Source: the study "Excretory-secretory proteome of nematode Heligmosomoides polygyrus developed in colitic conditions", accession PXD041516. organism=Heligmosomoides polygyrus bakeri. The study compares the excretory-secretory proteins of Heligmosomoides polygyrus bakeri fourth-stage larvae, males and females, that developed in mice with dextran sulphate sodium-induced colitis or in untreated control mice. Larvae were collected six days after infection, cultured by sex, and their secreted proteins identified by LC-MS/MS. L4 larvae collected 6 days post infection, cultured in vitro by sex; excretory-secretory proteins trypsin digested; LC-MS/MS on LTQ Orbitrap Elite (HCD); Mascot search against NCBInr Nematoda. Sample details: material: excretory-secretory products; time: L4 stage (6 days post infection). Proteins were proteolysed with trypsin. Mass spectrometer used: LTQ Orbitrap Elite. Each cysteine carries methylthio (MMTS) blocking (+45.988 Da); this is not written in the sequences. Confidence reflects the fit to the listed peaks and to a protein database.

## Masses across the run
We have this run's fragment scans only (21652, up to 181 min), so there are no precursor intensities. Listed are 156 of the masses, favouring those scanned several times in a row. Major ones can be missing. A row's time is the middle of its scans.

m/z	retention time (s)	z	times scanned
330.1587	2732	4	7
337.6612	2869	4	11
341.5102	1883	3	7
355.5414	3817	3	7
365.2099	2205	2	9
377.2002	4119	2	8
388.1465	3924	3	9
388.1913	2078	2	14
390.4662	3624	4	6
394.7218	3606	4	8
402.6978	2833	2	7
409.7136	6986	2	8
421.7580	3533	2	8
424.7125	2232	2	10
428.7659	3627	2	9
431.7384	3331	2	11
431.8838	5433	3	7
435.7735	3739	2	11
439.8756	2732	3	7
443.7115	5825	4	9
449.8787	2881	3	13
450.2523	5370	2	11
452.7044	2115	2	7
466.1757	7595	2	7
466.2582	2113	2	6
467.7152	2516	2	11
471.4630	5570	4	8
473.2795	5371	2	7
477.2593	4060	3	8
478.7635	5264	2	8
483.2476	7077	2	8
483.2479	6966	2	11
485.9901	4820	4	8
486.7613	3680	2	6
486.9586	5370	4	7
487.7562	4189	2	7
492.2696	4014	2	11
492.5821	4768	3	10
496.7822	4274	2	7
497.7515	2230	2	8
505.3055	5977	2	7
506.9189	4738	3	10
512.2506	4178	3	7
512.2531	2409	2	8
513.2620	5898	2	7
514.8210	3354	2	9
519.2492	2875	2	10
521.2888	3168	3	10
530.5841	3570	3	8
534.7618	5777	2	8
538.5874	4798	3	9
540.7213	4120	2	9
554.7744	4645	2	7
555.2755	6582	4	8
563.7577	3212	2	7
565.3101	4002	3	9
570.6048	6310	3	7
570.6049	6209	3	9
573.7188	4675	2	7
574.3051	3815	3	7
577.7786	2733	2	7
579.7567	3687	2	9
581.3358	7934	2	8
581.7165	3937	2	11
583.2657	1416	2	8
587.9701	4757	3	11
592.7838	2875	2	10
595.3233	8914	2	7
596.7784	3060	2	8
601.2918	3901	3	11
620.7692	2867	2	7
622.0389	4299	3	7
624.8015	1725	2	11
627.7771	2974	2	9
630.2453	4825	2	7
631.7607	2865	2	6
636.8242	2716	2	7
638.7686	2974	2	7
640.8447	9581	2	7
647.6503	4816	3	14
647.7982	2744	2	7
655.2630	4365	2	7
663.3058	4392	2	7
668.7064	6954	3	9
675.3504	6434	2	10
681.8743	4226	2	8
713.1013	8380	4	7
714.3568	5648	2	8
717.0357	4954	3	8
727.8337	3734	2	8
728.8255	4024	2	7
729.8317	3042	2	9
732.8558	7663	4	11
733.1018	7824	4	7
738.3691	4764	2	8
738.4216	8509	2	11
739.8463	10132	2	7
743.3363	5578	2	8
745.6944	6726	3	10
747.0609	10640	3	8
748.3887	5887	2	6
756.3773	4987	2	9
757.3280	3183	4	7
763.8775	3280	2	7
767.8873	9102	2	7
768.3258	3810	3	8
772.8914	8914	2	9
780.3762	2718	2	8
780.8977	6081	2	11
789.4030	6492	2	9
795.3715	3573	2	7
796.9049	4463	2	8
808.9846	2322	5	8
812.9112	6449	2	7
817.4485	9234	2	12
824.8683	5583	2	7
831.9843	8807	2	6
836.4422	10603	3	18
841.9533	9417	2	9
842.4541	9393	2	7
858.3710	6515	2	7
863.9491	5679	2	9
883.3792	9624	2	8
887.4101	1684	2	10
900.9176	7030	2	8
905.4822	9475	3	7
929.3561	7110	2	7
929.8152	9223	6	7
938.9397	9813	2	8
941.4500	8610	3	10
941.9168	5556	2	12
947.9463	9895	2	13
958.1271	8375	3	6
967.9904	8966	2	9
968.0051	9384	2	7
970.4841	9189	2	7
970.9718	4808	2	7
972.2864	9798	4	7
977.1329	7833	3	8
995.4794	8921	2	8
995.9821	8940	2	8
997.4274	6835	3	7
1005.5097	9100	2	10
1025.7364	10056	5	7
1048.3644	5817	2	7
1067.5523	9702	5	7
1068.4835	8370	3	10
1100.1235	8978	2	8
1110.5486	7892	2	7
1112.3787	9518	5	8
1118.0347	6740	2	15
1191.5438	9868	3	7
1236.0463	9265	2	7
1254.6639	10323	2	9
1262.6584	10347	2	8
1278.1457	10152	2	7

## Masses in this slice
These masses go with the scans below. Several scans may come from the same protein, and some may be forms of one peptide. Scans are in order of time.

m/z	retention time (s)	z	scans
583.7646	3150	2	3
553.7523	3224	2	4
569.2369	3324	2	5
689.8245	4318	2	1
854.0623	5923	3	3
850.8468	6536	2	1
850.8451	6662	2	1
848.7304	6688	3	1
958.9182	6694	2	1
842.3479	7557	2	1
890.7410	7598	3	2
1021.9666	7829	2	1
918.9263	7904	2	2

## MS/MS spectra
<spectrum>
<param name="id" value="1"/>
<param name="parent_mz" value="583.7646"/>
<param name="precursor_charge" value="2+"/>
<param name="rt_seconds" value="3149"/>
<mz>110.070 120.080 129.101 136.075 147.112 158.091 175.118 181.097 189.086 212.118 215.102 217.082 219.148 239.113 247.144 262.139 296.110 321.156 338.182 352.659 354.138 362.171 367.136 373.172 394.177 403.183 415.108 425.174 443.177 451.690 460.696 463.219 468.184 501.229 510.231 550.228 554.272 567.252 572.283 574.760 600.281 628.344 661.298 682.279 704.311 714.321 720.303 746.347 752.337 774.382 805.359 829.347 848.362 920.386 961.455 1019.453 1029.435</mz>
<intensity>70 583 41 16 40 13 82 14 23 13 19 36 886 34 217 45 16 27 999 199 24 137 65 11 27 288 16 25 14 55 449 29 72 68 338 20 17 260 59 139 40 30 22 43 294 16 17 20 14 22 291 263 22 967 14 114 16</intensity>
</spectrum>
Match: FVDTHNDYR
Conf.: 99%
Source protein: Venom allergen/ancylostoma secreted protein-like 7 isoform 1 (G4XWX4)
Peak assignments: 110.070: immonium H, 120.080: immonium F, 136.075: immonium Y, 158.091: y(1)-NH3, 175.118: y(1), 189.086: int. DT-CO, 215.102: int. VD, 217.082: int. DT, 219.148: a(2), 239.113: int. TH, 247.144: b(2), 321.156: y(2)-NH3, 338.182: y(2), 352.659: y(5)++, 354.138: int. DTH, 362.171: b(3), 367.136: int. HND, 394.177: y(6)-H2O++, 403.183: y(6)++, 451.690: y(7)-H2O++, 460.696: y(7)++, 463.219: b(4), 468.184: int. DTHN, 501.229: y(8)-H2O++, 510.231: y(8)++, 550.228: y(4)-NH3, 567.252: y(4), 572.283: a(5), 574.760: parent-H2O++, 600.281: b(5), 704.311: y(5), 714.321: b(6), 805.359: y(6), 829.347: b(7), 920.386: y(7), 1019.453: y(8)

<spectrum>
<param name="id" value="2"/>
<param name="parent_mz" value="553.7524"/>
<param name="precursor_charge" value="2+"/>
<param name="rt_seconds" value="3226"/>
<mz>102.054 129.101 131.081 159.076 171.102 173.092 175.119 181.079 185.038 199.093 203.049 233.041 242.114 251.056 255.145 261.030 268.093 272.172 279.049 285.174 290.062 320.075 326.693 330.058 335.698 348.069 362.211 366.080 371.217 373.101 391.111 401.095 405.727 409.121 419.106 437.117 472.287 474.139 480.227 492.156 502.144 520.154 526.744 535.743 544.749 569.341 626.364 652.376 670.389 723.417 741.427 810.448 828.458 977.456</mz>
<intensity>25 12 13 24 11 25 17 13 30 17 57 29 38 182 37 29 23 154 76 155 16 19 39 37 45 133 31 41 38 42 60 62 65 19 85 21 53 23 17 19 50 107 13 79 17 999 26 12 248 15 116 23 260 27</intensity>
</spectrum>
Match: ECSATPTVPR
Conf.: 99%
Source protein: Venom allergen/ancylostoma secreted protein-like 7 isoform 1 (G4XWX4)
Peak assignments: 102.054: a(1), 131.081: int. SA-CO, 159.076: int. SA, 173.092: int. AT, 175.119: y(1), 255.145: y(2)-NH3, 272.172: y(2), 279.049: b(2), 285.174: y(5)++, 326.693: y(6)-H2O++, 335.698: y(6)++, 348.069: b(3)-H2O, 362.211: y(7)-H2O++, 366.080: b(3), 371.217: y(7)++, 405.727: y(8)-H2O++, 409.121: a(4), 419.106: b(4)-H2O, 437.117: b(4), 472.287: y(4), 480.227: y(9)-H2O++, 520.154: b(5)-H2O, 544.749: parent-H2O++, 569.341: y(5), 652.376: y(6)-H2O, 670.389: y(6), 723.417: y(7)-H2O, 741.427: y(7), 810.448: y(8)-H2O, 828.458: y(8), 977.456: y(9)

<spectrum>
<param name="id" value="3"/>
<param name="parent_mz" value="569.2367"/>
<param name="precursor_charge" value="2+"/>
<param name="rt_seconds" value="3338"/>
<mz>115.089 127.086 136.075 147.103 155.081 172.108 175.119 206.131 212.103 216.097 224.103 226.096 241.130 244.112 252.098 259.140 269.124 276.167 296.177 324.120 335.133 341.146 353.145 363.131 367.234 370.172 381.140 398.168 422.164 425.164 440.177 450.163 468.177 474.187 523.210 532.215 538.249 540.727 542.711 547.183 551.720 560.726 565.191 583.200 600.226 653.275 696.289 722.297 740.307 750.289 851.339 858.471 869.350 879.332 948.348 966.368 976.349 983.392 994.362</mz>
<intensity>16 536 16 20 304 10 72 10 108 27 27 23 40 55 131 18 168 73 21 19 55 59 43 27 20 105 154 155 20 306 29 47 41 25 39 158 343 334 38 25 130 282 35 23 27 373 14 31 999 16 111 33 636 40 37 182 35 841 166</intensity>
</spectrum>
Match: GPNESDICTR
Conf.: 99%
Source protein: Venom allergen/ancylostoma secreted protein-like 7 isoform 1 (G4XWX4)
Peak assignments: 127.086: a(2), 155.081: b(2), 175.119: y(1), 212.103: int. PN, 241.130: a(3), 252.098: b(3)-NH3, 259.140: y(2)-NH3, 269.124: b(3), 276.167: y(2), 341.146: int. PNE, 370.172: a(4), 381.140: b(4)-NH3, 398.168: b(4), 425.164: y(3), 468.177: b(5)-NH3, 532.215: y(9)-NH3++, 538.249: y(4), 540.727: y(9)++, 560.726: parent-NH3++, 583.200: b(6)-NH3, 600.226: b(6), 653.275: y(5), 696.289: b(7)-NH3, 722.297: y(6)-H2O, 740.307: y(6), 851.339: y(7)-H2O, 869.350: y(7), 966.368: y(8)-NH3, 983.392: y(8)

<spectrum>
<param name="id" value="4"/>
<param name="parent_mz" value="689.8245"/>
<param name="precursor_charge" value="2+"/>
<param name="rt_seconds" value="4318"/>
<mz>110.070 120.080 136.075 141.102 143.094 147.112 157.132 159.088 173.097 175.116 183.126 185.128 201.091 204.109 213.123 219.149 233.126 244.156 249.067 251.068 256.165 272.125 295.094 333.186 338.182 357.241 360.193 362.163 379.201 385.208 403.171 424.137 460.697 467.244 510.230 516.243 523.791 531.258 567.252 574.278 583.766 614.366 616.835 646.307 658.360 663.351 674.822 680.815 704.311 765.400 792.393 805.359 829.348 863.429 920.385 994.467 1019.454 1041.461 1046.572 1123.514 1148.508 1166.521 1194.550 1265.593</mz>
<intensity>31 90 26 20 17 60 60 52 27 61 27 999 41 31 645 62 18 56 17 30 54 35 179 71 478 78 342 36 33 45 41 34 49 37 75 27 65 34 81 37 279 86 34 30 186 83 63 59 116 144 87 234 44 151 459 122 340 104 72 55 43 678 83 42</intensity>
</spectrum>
Match: [+26.0157]-SVFVDTHNDYR
Conf.: 30%
Source protein: Venom allergen/ancylostoma secreted protein-like 7 isoform 1 (G4XWX4), if the peptide is right
Peak assignments: 110.070: immonium H, 120.080: immonium F, 136.075: immonium Y, 185.128: a(2), 213.123: b(2), 338.182: y(2), 360.193: b(3), 460.697: y(7)++, 510.230: y(8)++, 567.252: y(4), 583.766: y(9)++, 680.815: parent-H2O++, 704.311: y(5), 805.359: y(6), 920.385: y(7), 1019.454: y(8), 1041.461: b(9), 1148.508: y(9)-H2O, 1166.521: y(9), 1265.593: y(10)

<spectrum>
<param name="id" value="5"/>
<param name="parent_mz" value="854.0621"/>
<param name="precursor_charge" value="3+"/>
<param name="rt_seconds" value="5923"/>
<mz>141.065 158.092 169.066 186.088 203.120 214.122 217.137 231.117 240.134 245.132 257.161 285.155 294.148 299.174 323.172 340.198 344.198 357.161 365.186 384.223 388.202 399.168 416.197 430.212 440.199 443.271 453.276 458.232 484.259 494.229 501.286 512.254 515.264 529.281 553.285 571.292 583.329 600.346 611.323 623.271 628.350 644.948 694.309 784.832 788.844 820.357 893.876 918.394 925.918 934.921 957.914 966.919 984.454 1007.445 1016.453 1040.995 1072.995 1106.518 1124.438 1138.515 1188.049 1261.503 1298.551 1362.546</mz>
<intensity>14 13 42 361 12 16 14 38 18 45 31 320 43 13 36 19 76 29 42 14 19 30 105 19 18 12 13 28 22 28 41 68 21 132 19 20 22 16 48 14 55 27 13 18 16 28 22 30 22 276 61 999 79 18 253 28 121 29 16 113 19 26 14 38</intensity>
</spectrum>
Match: ANVMLVPMGATITHDDEAAEEAM[+15.9949]K
Conf.: 99%
Source protein: Venom allergen/ancylostoma secreted protein-like 7 isoform 1 (G4XWX4)
Peak assignments: 158.092: a(2), 186.088: b(2), 203.120: int. VM-CO, 217.137: int. ML-CO, 231.117: int. VM, 245.132: int. ML, 257.161: a(3), 285.155: b(3), 294.148: y(2), 344.198: int. VML, 357.161: int. PMGA, 365.186: y(3), 388.202: a(4), 399.168: b(4)-NH3, 416.197: b(4), 443.271: int. VMLV, 494.229: y(4), 501.286: a(5), 512.254: b(5)-NH3, 529.281: b(5), 571.292: int. PMGATI, 611.323: b(6)-NH3, 623.271: y(5), 628.350: b(6), 694.309: y(6), 788.844: y(14)++, 918.394: y(17)++, 934.921: y(18)-CH4SO++, 957.914: y(18)-H2O++, 966.919: y(18)++, 984.454: y(19)-CH4SO++, 1007.445: y(19)-H2O++, 1016.453: y(19)++, 1040.995: y(20)-CH4SO++, 1072.995: y(20)++, 1106.518: y(21)-CH4SO++, 1124.438: y(10), 1138.515: y(21)++, 1188.049: y(22)++, 1261.503: y(11), 1298.551: y(12)-CH4SO, 1362.546: y(12)

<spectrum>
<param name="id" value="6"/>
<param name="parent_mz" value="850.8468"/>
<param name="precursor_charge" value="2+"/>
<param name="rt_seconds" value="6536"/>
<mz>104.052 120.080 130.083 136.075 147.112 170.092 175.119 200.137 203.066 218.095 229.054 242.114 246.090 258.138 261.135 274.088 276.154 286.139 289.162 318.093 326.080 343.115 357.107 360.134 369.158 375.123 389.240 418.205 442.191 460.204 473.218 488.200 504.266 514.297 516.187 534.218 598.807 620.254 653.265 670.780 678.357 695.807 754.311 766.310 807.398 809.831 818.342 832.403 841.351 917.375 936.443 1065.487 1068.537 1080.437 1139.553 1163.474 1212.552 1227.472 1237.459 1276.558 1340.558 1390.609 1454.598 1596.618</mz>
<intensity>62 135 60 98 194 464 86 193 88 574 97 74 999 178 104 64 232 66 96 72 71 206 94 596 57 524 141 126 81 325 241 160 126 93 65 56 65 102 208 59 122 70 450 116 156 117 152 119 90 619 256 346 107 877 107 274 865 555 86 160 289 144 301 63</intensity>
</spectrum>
Match: NMNLM[+15.9949]YYTCDIEK picked at isotope +1
Conf.: 99%
Source protein: Venom allergen/ancylostoma secreted protein-like 7 isoform 1 (G4XWX4)
Peak assignments: 104.052: immonium M, 136.075: immonium Y, 147.112: y(1), 218.095: a(2), 246.090: b(2), 276.154: y(2), 360.134: b(3), 389.240: y(3), 473.218: b(4), 504.266: y(4), 620.254: b(5), 653.265: y(5), 670.780: y(10)++, 754.311: y(6), 818.342: parent-CH4SO++, 917.375: y(7), 1080.437: y(8), 1163.474: y(9)-CH4SO, 1227.472: y(9), 1276.558: y(10)-CH4SO, 1340.558: y(10), 1390.609: y(11)-CH4SO, 1454.598: y(11)

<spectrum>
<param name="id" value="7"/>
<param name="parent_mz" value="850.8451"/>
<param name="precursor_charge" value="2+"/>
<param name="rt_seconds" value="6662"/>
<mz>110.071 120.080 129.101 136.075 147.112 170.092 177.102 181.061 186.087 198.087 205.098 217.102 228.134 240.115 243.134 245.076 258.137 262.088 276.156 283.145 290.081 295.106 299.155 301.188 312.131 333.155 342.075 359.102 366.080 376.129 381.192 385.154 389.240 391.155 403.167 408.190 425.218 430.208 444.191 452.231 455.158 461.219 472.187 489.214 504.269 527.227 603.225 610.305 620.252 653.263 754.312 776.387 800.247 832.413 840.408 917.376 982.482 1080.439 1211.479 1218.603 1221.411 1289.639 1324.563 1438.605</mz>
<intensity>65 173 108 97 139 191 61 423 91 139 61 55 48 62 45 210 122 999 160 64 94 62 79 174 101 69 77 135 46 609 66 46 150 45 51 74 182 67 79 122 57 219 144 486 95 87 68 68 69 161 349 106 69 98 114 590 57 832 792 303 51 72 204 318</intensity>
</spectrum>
Match: NM[+15.9949]NLMYYTCDIEK picked at isotope +1
Conf.: 99%
Source protein: Venom allergen/ancylostoma secreted protein-like 7 isoform 1 (G4XWX4)
Peak assignments: 129.101: y(1)-H2O, 136.075: immonium Y, 147.112: y(1), 198.087: b(2)-CH4SO, 228.134: int. NL, 243.134: int. IE, 262.088: b(2), 276.156: y(2), 312.131: b(3)-CH4SO, 359.102: b(3)-NH3, 366.080: int. TCD, 376.129: b(3), 389.240: y(3), 461.219: a(4), 472.187: b(4)-NH3, 489.214: b(4), 504.269: y(4), 603.225: b(5)-NH3, 620.252: b(5), 653.263: y(5), 754.312: y(6), 917.376: y(7), 1080.439: y(8), 1211.479: y(9), 1324.563: y(10), 1438.605: y(11)

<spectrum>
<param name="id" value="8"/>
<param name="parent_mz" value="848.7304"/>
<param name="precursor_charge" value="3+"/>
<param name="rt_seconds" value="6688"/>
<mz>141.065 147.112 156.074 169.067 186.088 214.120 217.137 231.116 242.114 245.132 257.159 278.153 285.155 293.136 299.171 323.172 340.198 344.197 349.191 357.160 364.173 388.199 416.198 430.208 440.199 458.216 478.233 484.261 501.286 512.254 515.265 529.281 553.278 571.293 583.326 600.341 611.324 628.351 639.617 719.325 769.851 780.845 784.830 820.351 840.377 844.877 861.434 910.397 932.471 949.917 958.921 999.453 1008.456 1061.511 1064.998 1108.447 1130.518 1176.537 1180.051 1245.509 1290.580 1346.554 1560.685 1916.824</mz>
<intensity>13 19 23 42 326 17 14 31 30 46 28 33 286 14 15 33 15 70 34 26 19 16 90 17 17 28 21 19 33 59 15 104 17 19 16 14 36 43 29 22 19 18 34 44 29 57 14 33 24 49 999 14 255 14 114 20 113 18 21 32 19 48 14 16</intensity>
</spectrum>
Compared with scan 5, this peptide measures about 16.00 Da lighter. Shared peaks include scan 5's b(2), b(3), b(4), b(5) and b(6). Moved by the same mass: that scan's y(2) to 278.153, y(3) to 349.191, y(4) to 478.233, y(10) to 1108.447, y(11) to 1245.509.
Match: ANVMLVPMGATITHDDEAAEEAMK
Conf.: 99%
Source protein: Venom allergen/ancylostoma secreted protein-like 7 isoform 1 (G4XWX4)
Peak assignments: 147.112: y(1), 186.088: b(2), 214.120: int. NV, 217.137: int. ML-CO, 231.116: int. VM, 245.132: int. ML, 257.159: a(3), 278.153: y(2), 285.155: b(3), 349.191: y(3), 357.160: int. PMGA, 388.199: a(4), 416.198: b(4), 478.233: y(4), 501.286: a(5), 512.254: b(5)-NH3, 529.281: b(5), 571.293: int. PMGATI, 611.324: b(6)-NH3, 628.351: b(6), 780.845: y(14)++, 844.877: y(16)++, 910.397: y(17)++, 949.917: y(18)-H2O++, 958.921: y(18)++, 999.453: y(19)-H2O++, 1008.456: y(19)++, 1064.998: y(20)++, 1108.447: y(10), 1130.518: y(21)++, 1180.051: y(22)++, 1245.509: y(11), 1346.554: y(12), 1560.685: y(14), 1916.824: y(18)

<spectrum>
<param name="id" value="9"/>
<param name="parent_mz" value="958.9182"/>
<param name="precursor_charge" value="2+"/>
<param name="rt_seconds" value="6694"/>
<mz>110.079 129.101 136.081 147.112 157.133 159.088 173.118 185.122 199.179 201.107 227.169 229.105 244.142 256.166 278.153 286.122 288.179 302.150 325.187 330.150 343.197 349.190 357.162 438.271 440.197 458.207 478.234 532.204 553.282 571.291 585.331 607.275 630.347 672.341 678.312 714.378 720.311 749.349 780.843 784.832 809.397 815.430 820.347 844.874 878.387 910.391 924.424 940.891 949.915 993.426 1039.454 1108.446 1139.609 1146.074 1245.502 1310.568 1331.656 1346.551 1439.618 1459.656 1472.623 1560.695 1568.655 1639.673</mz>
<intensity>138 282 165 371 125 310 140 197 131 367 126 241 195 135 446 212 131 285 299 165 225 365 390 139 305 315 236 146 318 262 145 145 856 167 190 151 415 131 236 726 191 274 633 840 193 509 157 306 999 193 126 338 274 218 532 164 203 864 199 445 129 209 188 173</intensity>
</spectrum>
Relative to scan 8, the neutral mass is about 627.35 Da lighter. Shared peaks include scan 8's y(4), y(10), y(11), y(12), y(14), y(14)++, y(16)++ and y(17)++.
Match: PMGATITHDDEAAEEAMK
Conf.: 99%
Source protein: Venom allergen/ancylostoma secreted protein-like 7 isoform 1 (G4XWX4)
Peak assignments: 129.101: y(1)-H2O, 147.112: y(1), 201.107: a(2), 278.153: y(2), 286.122: b(3), 343.197: int. GATI, 349.190: y(3), 357.162: b(4), 440.197: b(5)-H2O, 458.207: b(5), 478.234: y(4), 553.282: b(6)-H2O, 571.291: b(6), 607.275: y(5), 672.341: b(7), 678.312: y(6), 720.311: b(14)++, 749.349: y(7), 780.843: y(14)++, 784.832: b(15)++, 809.397: b(8), 820.347: b(16)++, 844.874: y(16)++, 878.387: y(8), 910.391: y(17)++, 924.424: b(9), 949.915: parent-H2O++, 993.426: y(9), 1039.454: b(10), 1108.446: y(10), 1245.502: y(11), 1310.568: b(13), 1346.551: y(12), 1439.618: b(14), 1560.695: y(14), 1568.655: b(15), 1639.673: b(16)

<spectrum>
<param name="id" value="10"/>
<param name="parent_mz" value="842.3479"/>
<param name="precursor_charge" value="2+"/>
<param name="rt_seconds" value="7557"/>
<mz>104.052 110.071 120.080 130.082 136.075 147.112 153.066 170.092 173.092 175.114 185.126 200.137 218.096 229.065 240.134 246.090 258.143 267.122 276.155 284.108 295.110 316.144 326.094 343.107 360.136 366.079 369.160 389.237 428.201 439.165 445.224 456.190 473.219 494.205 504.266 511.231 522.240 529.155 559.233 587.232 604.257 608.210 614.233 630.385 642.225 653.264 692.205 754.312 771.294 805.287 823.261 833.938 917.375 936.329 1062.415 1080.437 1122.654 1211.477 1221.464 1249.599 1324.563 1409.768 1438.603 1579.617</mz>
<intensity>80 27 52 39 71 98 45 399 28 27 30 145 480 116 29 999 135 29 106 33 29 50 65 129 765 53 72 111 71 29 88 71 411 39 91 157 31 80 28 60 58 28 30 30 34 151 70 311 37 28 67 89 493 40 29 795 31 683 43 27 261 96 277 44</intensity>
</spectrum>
Match: NMNLMYYTCDIEK
Conf.: 99%
Source protein: Venom allergen/ancylostoma secreted protein-like 7 isoform 1 (G4XWX4)
Peak assignments: 104.052: immonium M, 136.075: immonium Y, 147.112: y(1), 218.096: a(2), 229.065: b(2)-NH3, 246.090: b(2), 258.143: y(2)-H2O, 276.155: y(2), 295.110: int. MY, 343.107: b(3)-NH3, 360.136: b(3), 366.079: int. TCD, 389.237: y(3), 445.224: a(4), 456.190: b(4)-NH3, 473.219: b(4), 504.266: y(4), 522.240: int. NLMY, 587.232: b(5)-NH3, 604.257: b(5), 653.264: y(5), 754.312: y(6), 917.375: y(7), 1080.437: y(8), 1211.477: y(9), 1324.563: y(10), 1438.603: y(11)

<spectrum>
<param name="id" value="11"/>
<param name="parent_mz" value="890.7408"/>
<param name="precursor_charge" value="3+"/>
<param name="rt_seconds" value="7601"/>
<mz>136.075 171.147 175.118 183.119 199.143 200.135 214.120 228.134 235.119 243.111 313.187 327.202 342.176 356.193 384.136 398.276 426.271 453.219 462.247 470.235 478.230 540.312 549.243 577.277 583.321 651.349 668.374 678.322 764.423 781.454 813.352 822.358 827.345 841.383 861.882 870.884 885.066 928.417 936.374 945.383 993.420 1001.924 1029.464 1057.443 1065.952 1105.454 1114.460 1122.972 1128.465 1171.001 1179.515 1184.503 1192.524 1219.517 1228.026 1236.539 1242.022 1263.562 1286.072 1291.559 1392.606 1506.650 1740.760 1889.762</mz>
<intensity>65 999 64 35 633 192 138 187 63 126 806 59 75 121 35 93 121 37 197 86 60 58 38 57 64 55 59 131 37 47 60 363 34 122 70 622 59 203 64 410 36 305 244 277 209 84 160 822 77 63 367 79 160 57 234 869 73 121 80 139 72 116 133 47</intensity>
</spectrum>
Match: VVNLNQLCPHNEAYTSYTDWTR
Conf.: 99%
Source protein: Venom allergen/ancylostoma secreted protein-like 7 isoform 1 (G4XWX4)
Peak assignments: 136.075: immonium Y, 171.147: a(2), 175.118: y(1), 199.143: b(2), 214.120: int. VN, 228.134: int. NL, 235.119: int. PH, 243.111: int. NQ, 313.187: b(3), 327.202: int. VNL, 342.176: int. NLN, 356.193: int. LNQ, 398.276: a(4), 426.271: b(4), 462.247: y(3), 470.235: int. NLNQ, 540.312: b(5), 549.243: int. PHNEA, 577.277: y(4), 651.349: b(6)-NH3, 668.374: b(6), 678.322: y(5), 764.423: b(7)-NH3, 781.454: b(7), 813.352: y(13)-H2O++, 822.358: y(13)++, 841.383: y(6), 861.882: y(14)-H2O++, 870.884: y(14)++, 885.066: parent-NH3+++, 928.417: y(7), 936.374: y(15)-H2O++, 945.383: y(15)++, 993.420: y(16)-NH3++, 1001.924: y(16)++, 1029.464: y(8), 1057.443: y(17)-NH3++, 1065.952: y(17)++, 1114.460: y(18)-NH3++, 1122.972: y(18)++, 1171.001: y(19)-NH3++, 1179.515: y(19)++, 1192.524: y(9), 1228.026: y(20)-NH3++, 1236.539: y(20)++, 1263.562: y(10), 1286.072: y(21)++, 1392.606: y(11), 1506.650: y(12), 1740.760: y(14), 1889.762: y(15)

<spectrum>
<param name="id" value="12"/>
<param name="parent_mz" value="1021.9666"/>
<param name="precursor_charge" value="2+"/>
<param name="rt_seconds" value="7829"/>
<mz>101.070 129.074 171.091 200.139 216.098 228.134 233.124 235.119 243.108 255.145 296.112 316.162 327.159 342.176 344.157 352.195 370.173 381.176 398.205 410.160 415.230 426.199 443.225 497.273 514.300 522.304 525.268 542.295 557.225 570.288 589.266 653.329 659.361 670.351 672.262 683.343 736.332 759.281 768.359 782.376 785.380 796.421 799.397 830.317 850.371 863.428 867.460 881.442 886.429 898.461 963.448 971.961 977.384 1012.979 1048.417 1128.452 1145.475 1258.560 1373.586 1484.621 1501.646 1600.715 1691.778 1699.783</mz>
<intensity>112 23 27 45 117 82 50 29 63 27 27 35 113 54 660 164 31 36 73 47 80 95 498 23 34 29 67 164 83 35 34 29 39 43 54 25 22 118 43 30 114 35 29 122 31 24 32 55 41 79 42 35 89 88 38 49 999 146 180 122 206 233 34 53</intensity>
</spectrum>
Match: TNQVVQDIPAFASDFNCK
Conf.: 99%
Source protein: Peptidase_M13 domain-containing protein (HPBE_LOCUS15601, A0A3P8B1C5)
Peak assignments: 101.070: immonium Q, 200.139: int. QV-CO, 216.098: b(2), 228.134: int. QV, 243.108: int. NQ, 296.112: y(2), 316.162: a(3), 342.176: int. NQV, 344.157: b(3), 415.230: a(4), 426.199: b(4)-NH3, 443.225: b(4), 514.300: a(5), 525.268: b(5)-NH3, 542.295: b(5), 557.225: y(4), 589.266: int. PAFASD, 653.329: b(6)-NH3, 670.351: b(6), 759.281: y(6), 768.359: b(7)-NH3, 785.380: b(7), 830.317: y(7), 881.442: b(8)-NH3, 898.461: b(8), 977.384: y(8), 1048.417: y(9), 1128.452: y(10)-NH3, 1145.475: y(10), 1258.560: y(11), 1373.586: y(12), 1484.621: y(13)-NH3, 1501.646: y(13), 1600.715: y(14), 1699.783: y(15)

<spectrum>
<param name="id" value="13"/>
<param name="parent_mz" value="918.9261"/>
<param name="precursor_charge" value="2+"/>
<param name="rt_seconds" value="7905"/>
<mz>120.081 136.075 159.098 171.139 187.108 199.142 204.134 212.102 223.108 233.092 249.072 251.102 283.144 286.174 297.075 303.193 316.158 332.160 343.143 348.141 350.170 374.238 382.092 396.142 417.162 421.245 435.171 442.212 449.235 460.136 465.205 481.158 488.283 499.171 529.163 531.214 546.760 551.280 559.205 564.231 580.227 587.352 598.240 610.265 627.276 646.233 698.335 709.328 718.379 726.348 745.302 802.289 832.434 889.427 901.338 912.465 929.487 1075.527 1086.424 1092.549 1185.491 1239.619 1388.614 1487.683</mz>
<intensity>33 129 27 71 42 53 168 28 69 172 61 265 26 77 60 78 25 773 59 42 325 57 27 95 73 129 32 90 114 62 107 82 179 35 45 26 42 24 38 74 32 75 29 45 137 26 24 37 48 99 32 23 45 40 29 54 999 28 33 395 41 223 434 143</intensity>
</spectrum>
Match: YSVVCFYPNMVNAVGK
Conf.: 99%
Source protein: Venom allergen/ancylostoma secreted protein-like 7 isoform 1 (G4XWX4)
Peak assignments: 120.081: immonium F, 136.075: immonium Y, 187.108: y(2)-NH3, 199.142: int. VV, 204.134: y(2), 212.102: int. PN, 223.108: a(2), 233.092: b(2)-H2O, 249.072: int. VC, 251.102: b(2), 286.174: y(3)-NH3, 297.075: int. CF, 332.160: b(3)-H2O, 343.143: int. PNM, 348.141: int. VVC, 350.170: b(3), 374.238: y(4), 396.142: int. VCF, 421.245: a(4), 435.171: int. SVVC, 442.212: int. PNMV, 449.235: b(4), 460.136: int. CFY, 488.283: y(5), 559.205: int. VCFY, 580.227: b(5)-H2O, 587.352: y(6), 598.240: b(5), 745.302: b(6), 832.434: y(8), 912.465: y(9)-NH3, 929.487: y(9), 1075.527: y(10)-NH3, 1092.549: y(10), 1239.619: y(11), 1388.614: y(12), 1487.683: y(13)

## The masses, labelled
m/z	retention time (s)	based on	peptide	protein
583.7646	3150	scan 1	FVDTHNDYR	Venom allergen/ancylostoma secreted protein-like 7 isoform 1 (G4XWX4)
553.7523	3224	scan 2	ECSATPTVPR	Venom allergen/ancylostoma secreted protein-like 7 isoform 1 (G4XWX4)
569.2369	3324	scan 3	GPNESDICTR	Venom allergen/ancylostoma secreted protein-like 7 isoform 1 (G4XWX4)
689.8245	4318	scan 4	[+26.0157]-SVFVDTHNDYR (only a guess)	Venom allergen/ancylostoma secreted protein-like 7 isoform 1 (G4XWX4), if the peptide is right
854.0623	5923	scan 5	ANVMLVPMGATITHDDEAAEEAM[+15.9949]K	Venom allergen/ancylostoma secreted protein-like 7 isoform 1 (G4XWX4)
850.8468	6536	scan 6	NMNLM[+15.9949]YYTCDIEK picked at isotope +1	Venom allergen/ancylostoma secreted protein-like 7 isoform 1 (G4XWX4)
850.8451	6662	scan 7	NM[+15.9949]NLMYYTCDIEK picked at isotope +1	Venom allergen/ancylostoma secreted protein-like 7 isoform 1 (G4XWX4)
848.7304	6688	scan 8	ANVMLVPMGATITHDDEAAEEAMK	Venom allergen/ancylostoma secreted protein-like 7 isoform 1 (G4XWX4)
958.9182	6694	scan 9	PMGATITHDDEAAEEAMK	Venom allergen/ancylostoma secreted protein-like 7 isoform 1 (G4XWX4)
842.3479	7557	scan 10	NMNLMYYTCDIEK	Venom allergen/ancylostoma secreted protein-like 7 isoform 1 (G4XWX4)
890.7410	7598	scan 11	VVNLNQLCPHNEAYTSYTDWTR	Venom allergen/ancylostoma secreted protein-like 7 isoform 1 (G4XWX4)
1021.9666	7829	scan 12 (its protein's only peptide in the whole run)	TNQVVQDIPAFASDFNCK	Peptidase_M13 domain-containing protein (A0A3P8B1C5) (rests on one peptide)
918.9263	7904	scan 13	YSVVCFYPNMVNAVGK	Venom allergen/ancylostoma secreted protein-like 7 isoform 1 (G4XWX4)

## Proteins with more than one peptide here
- Scans 1, 2, 3, 5, 6, 7, 8, 9, 10, 11 and 13: 8 peptides of Venom allergen/ancylostoma secreted protein-like 7 isoform 1 (G4XWX4). These scans cover residues 21-42, 45-53, 74-86, 94-103, 107-130, 181-196 and 202-211 of its 235 residues. Scan 4 may belong here too.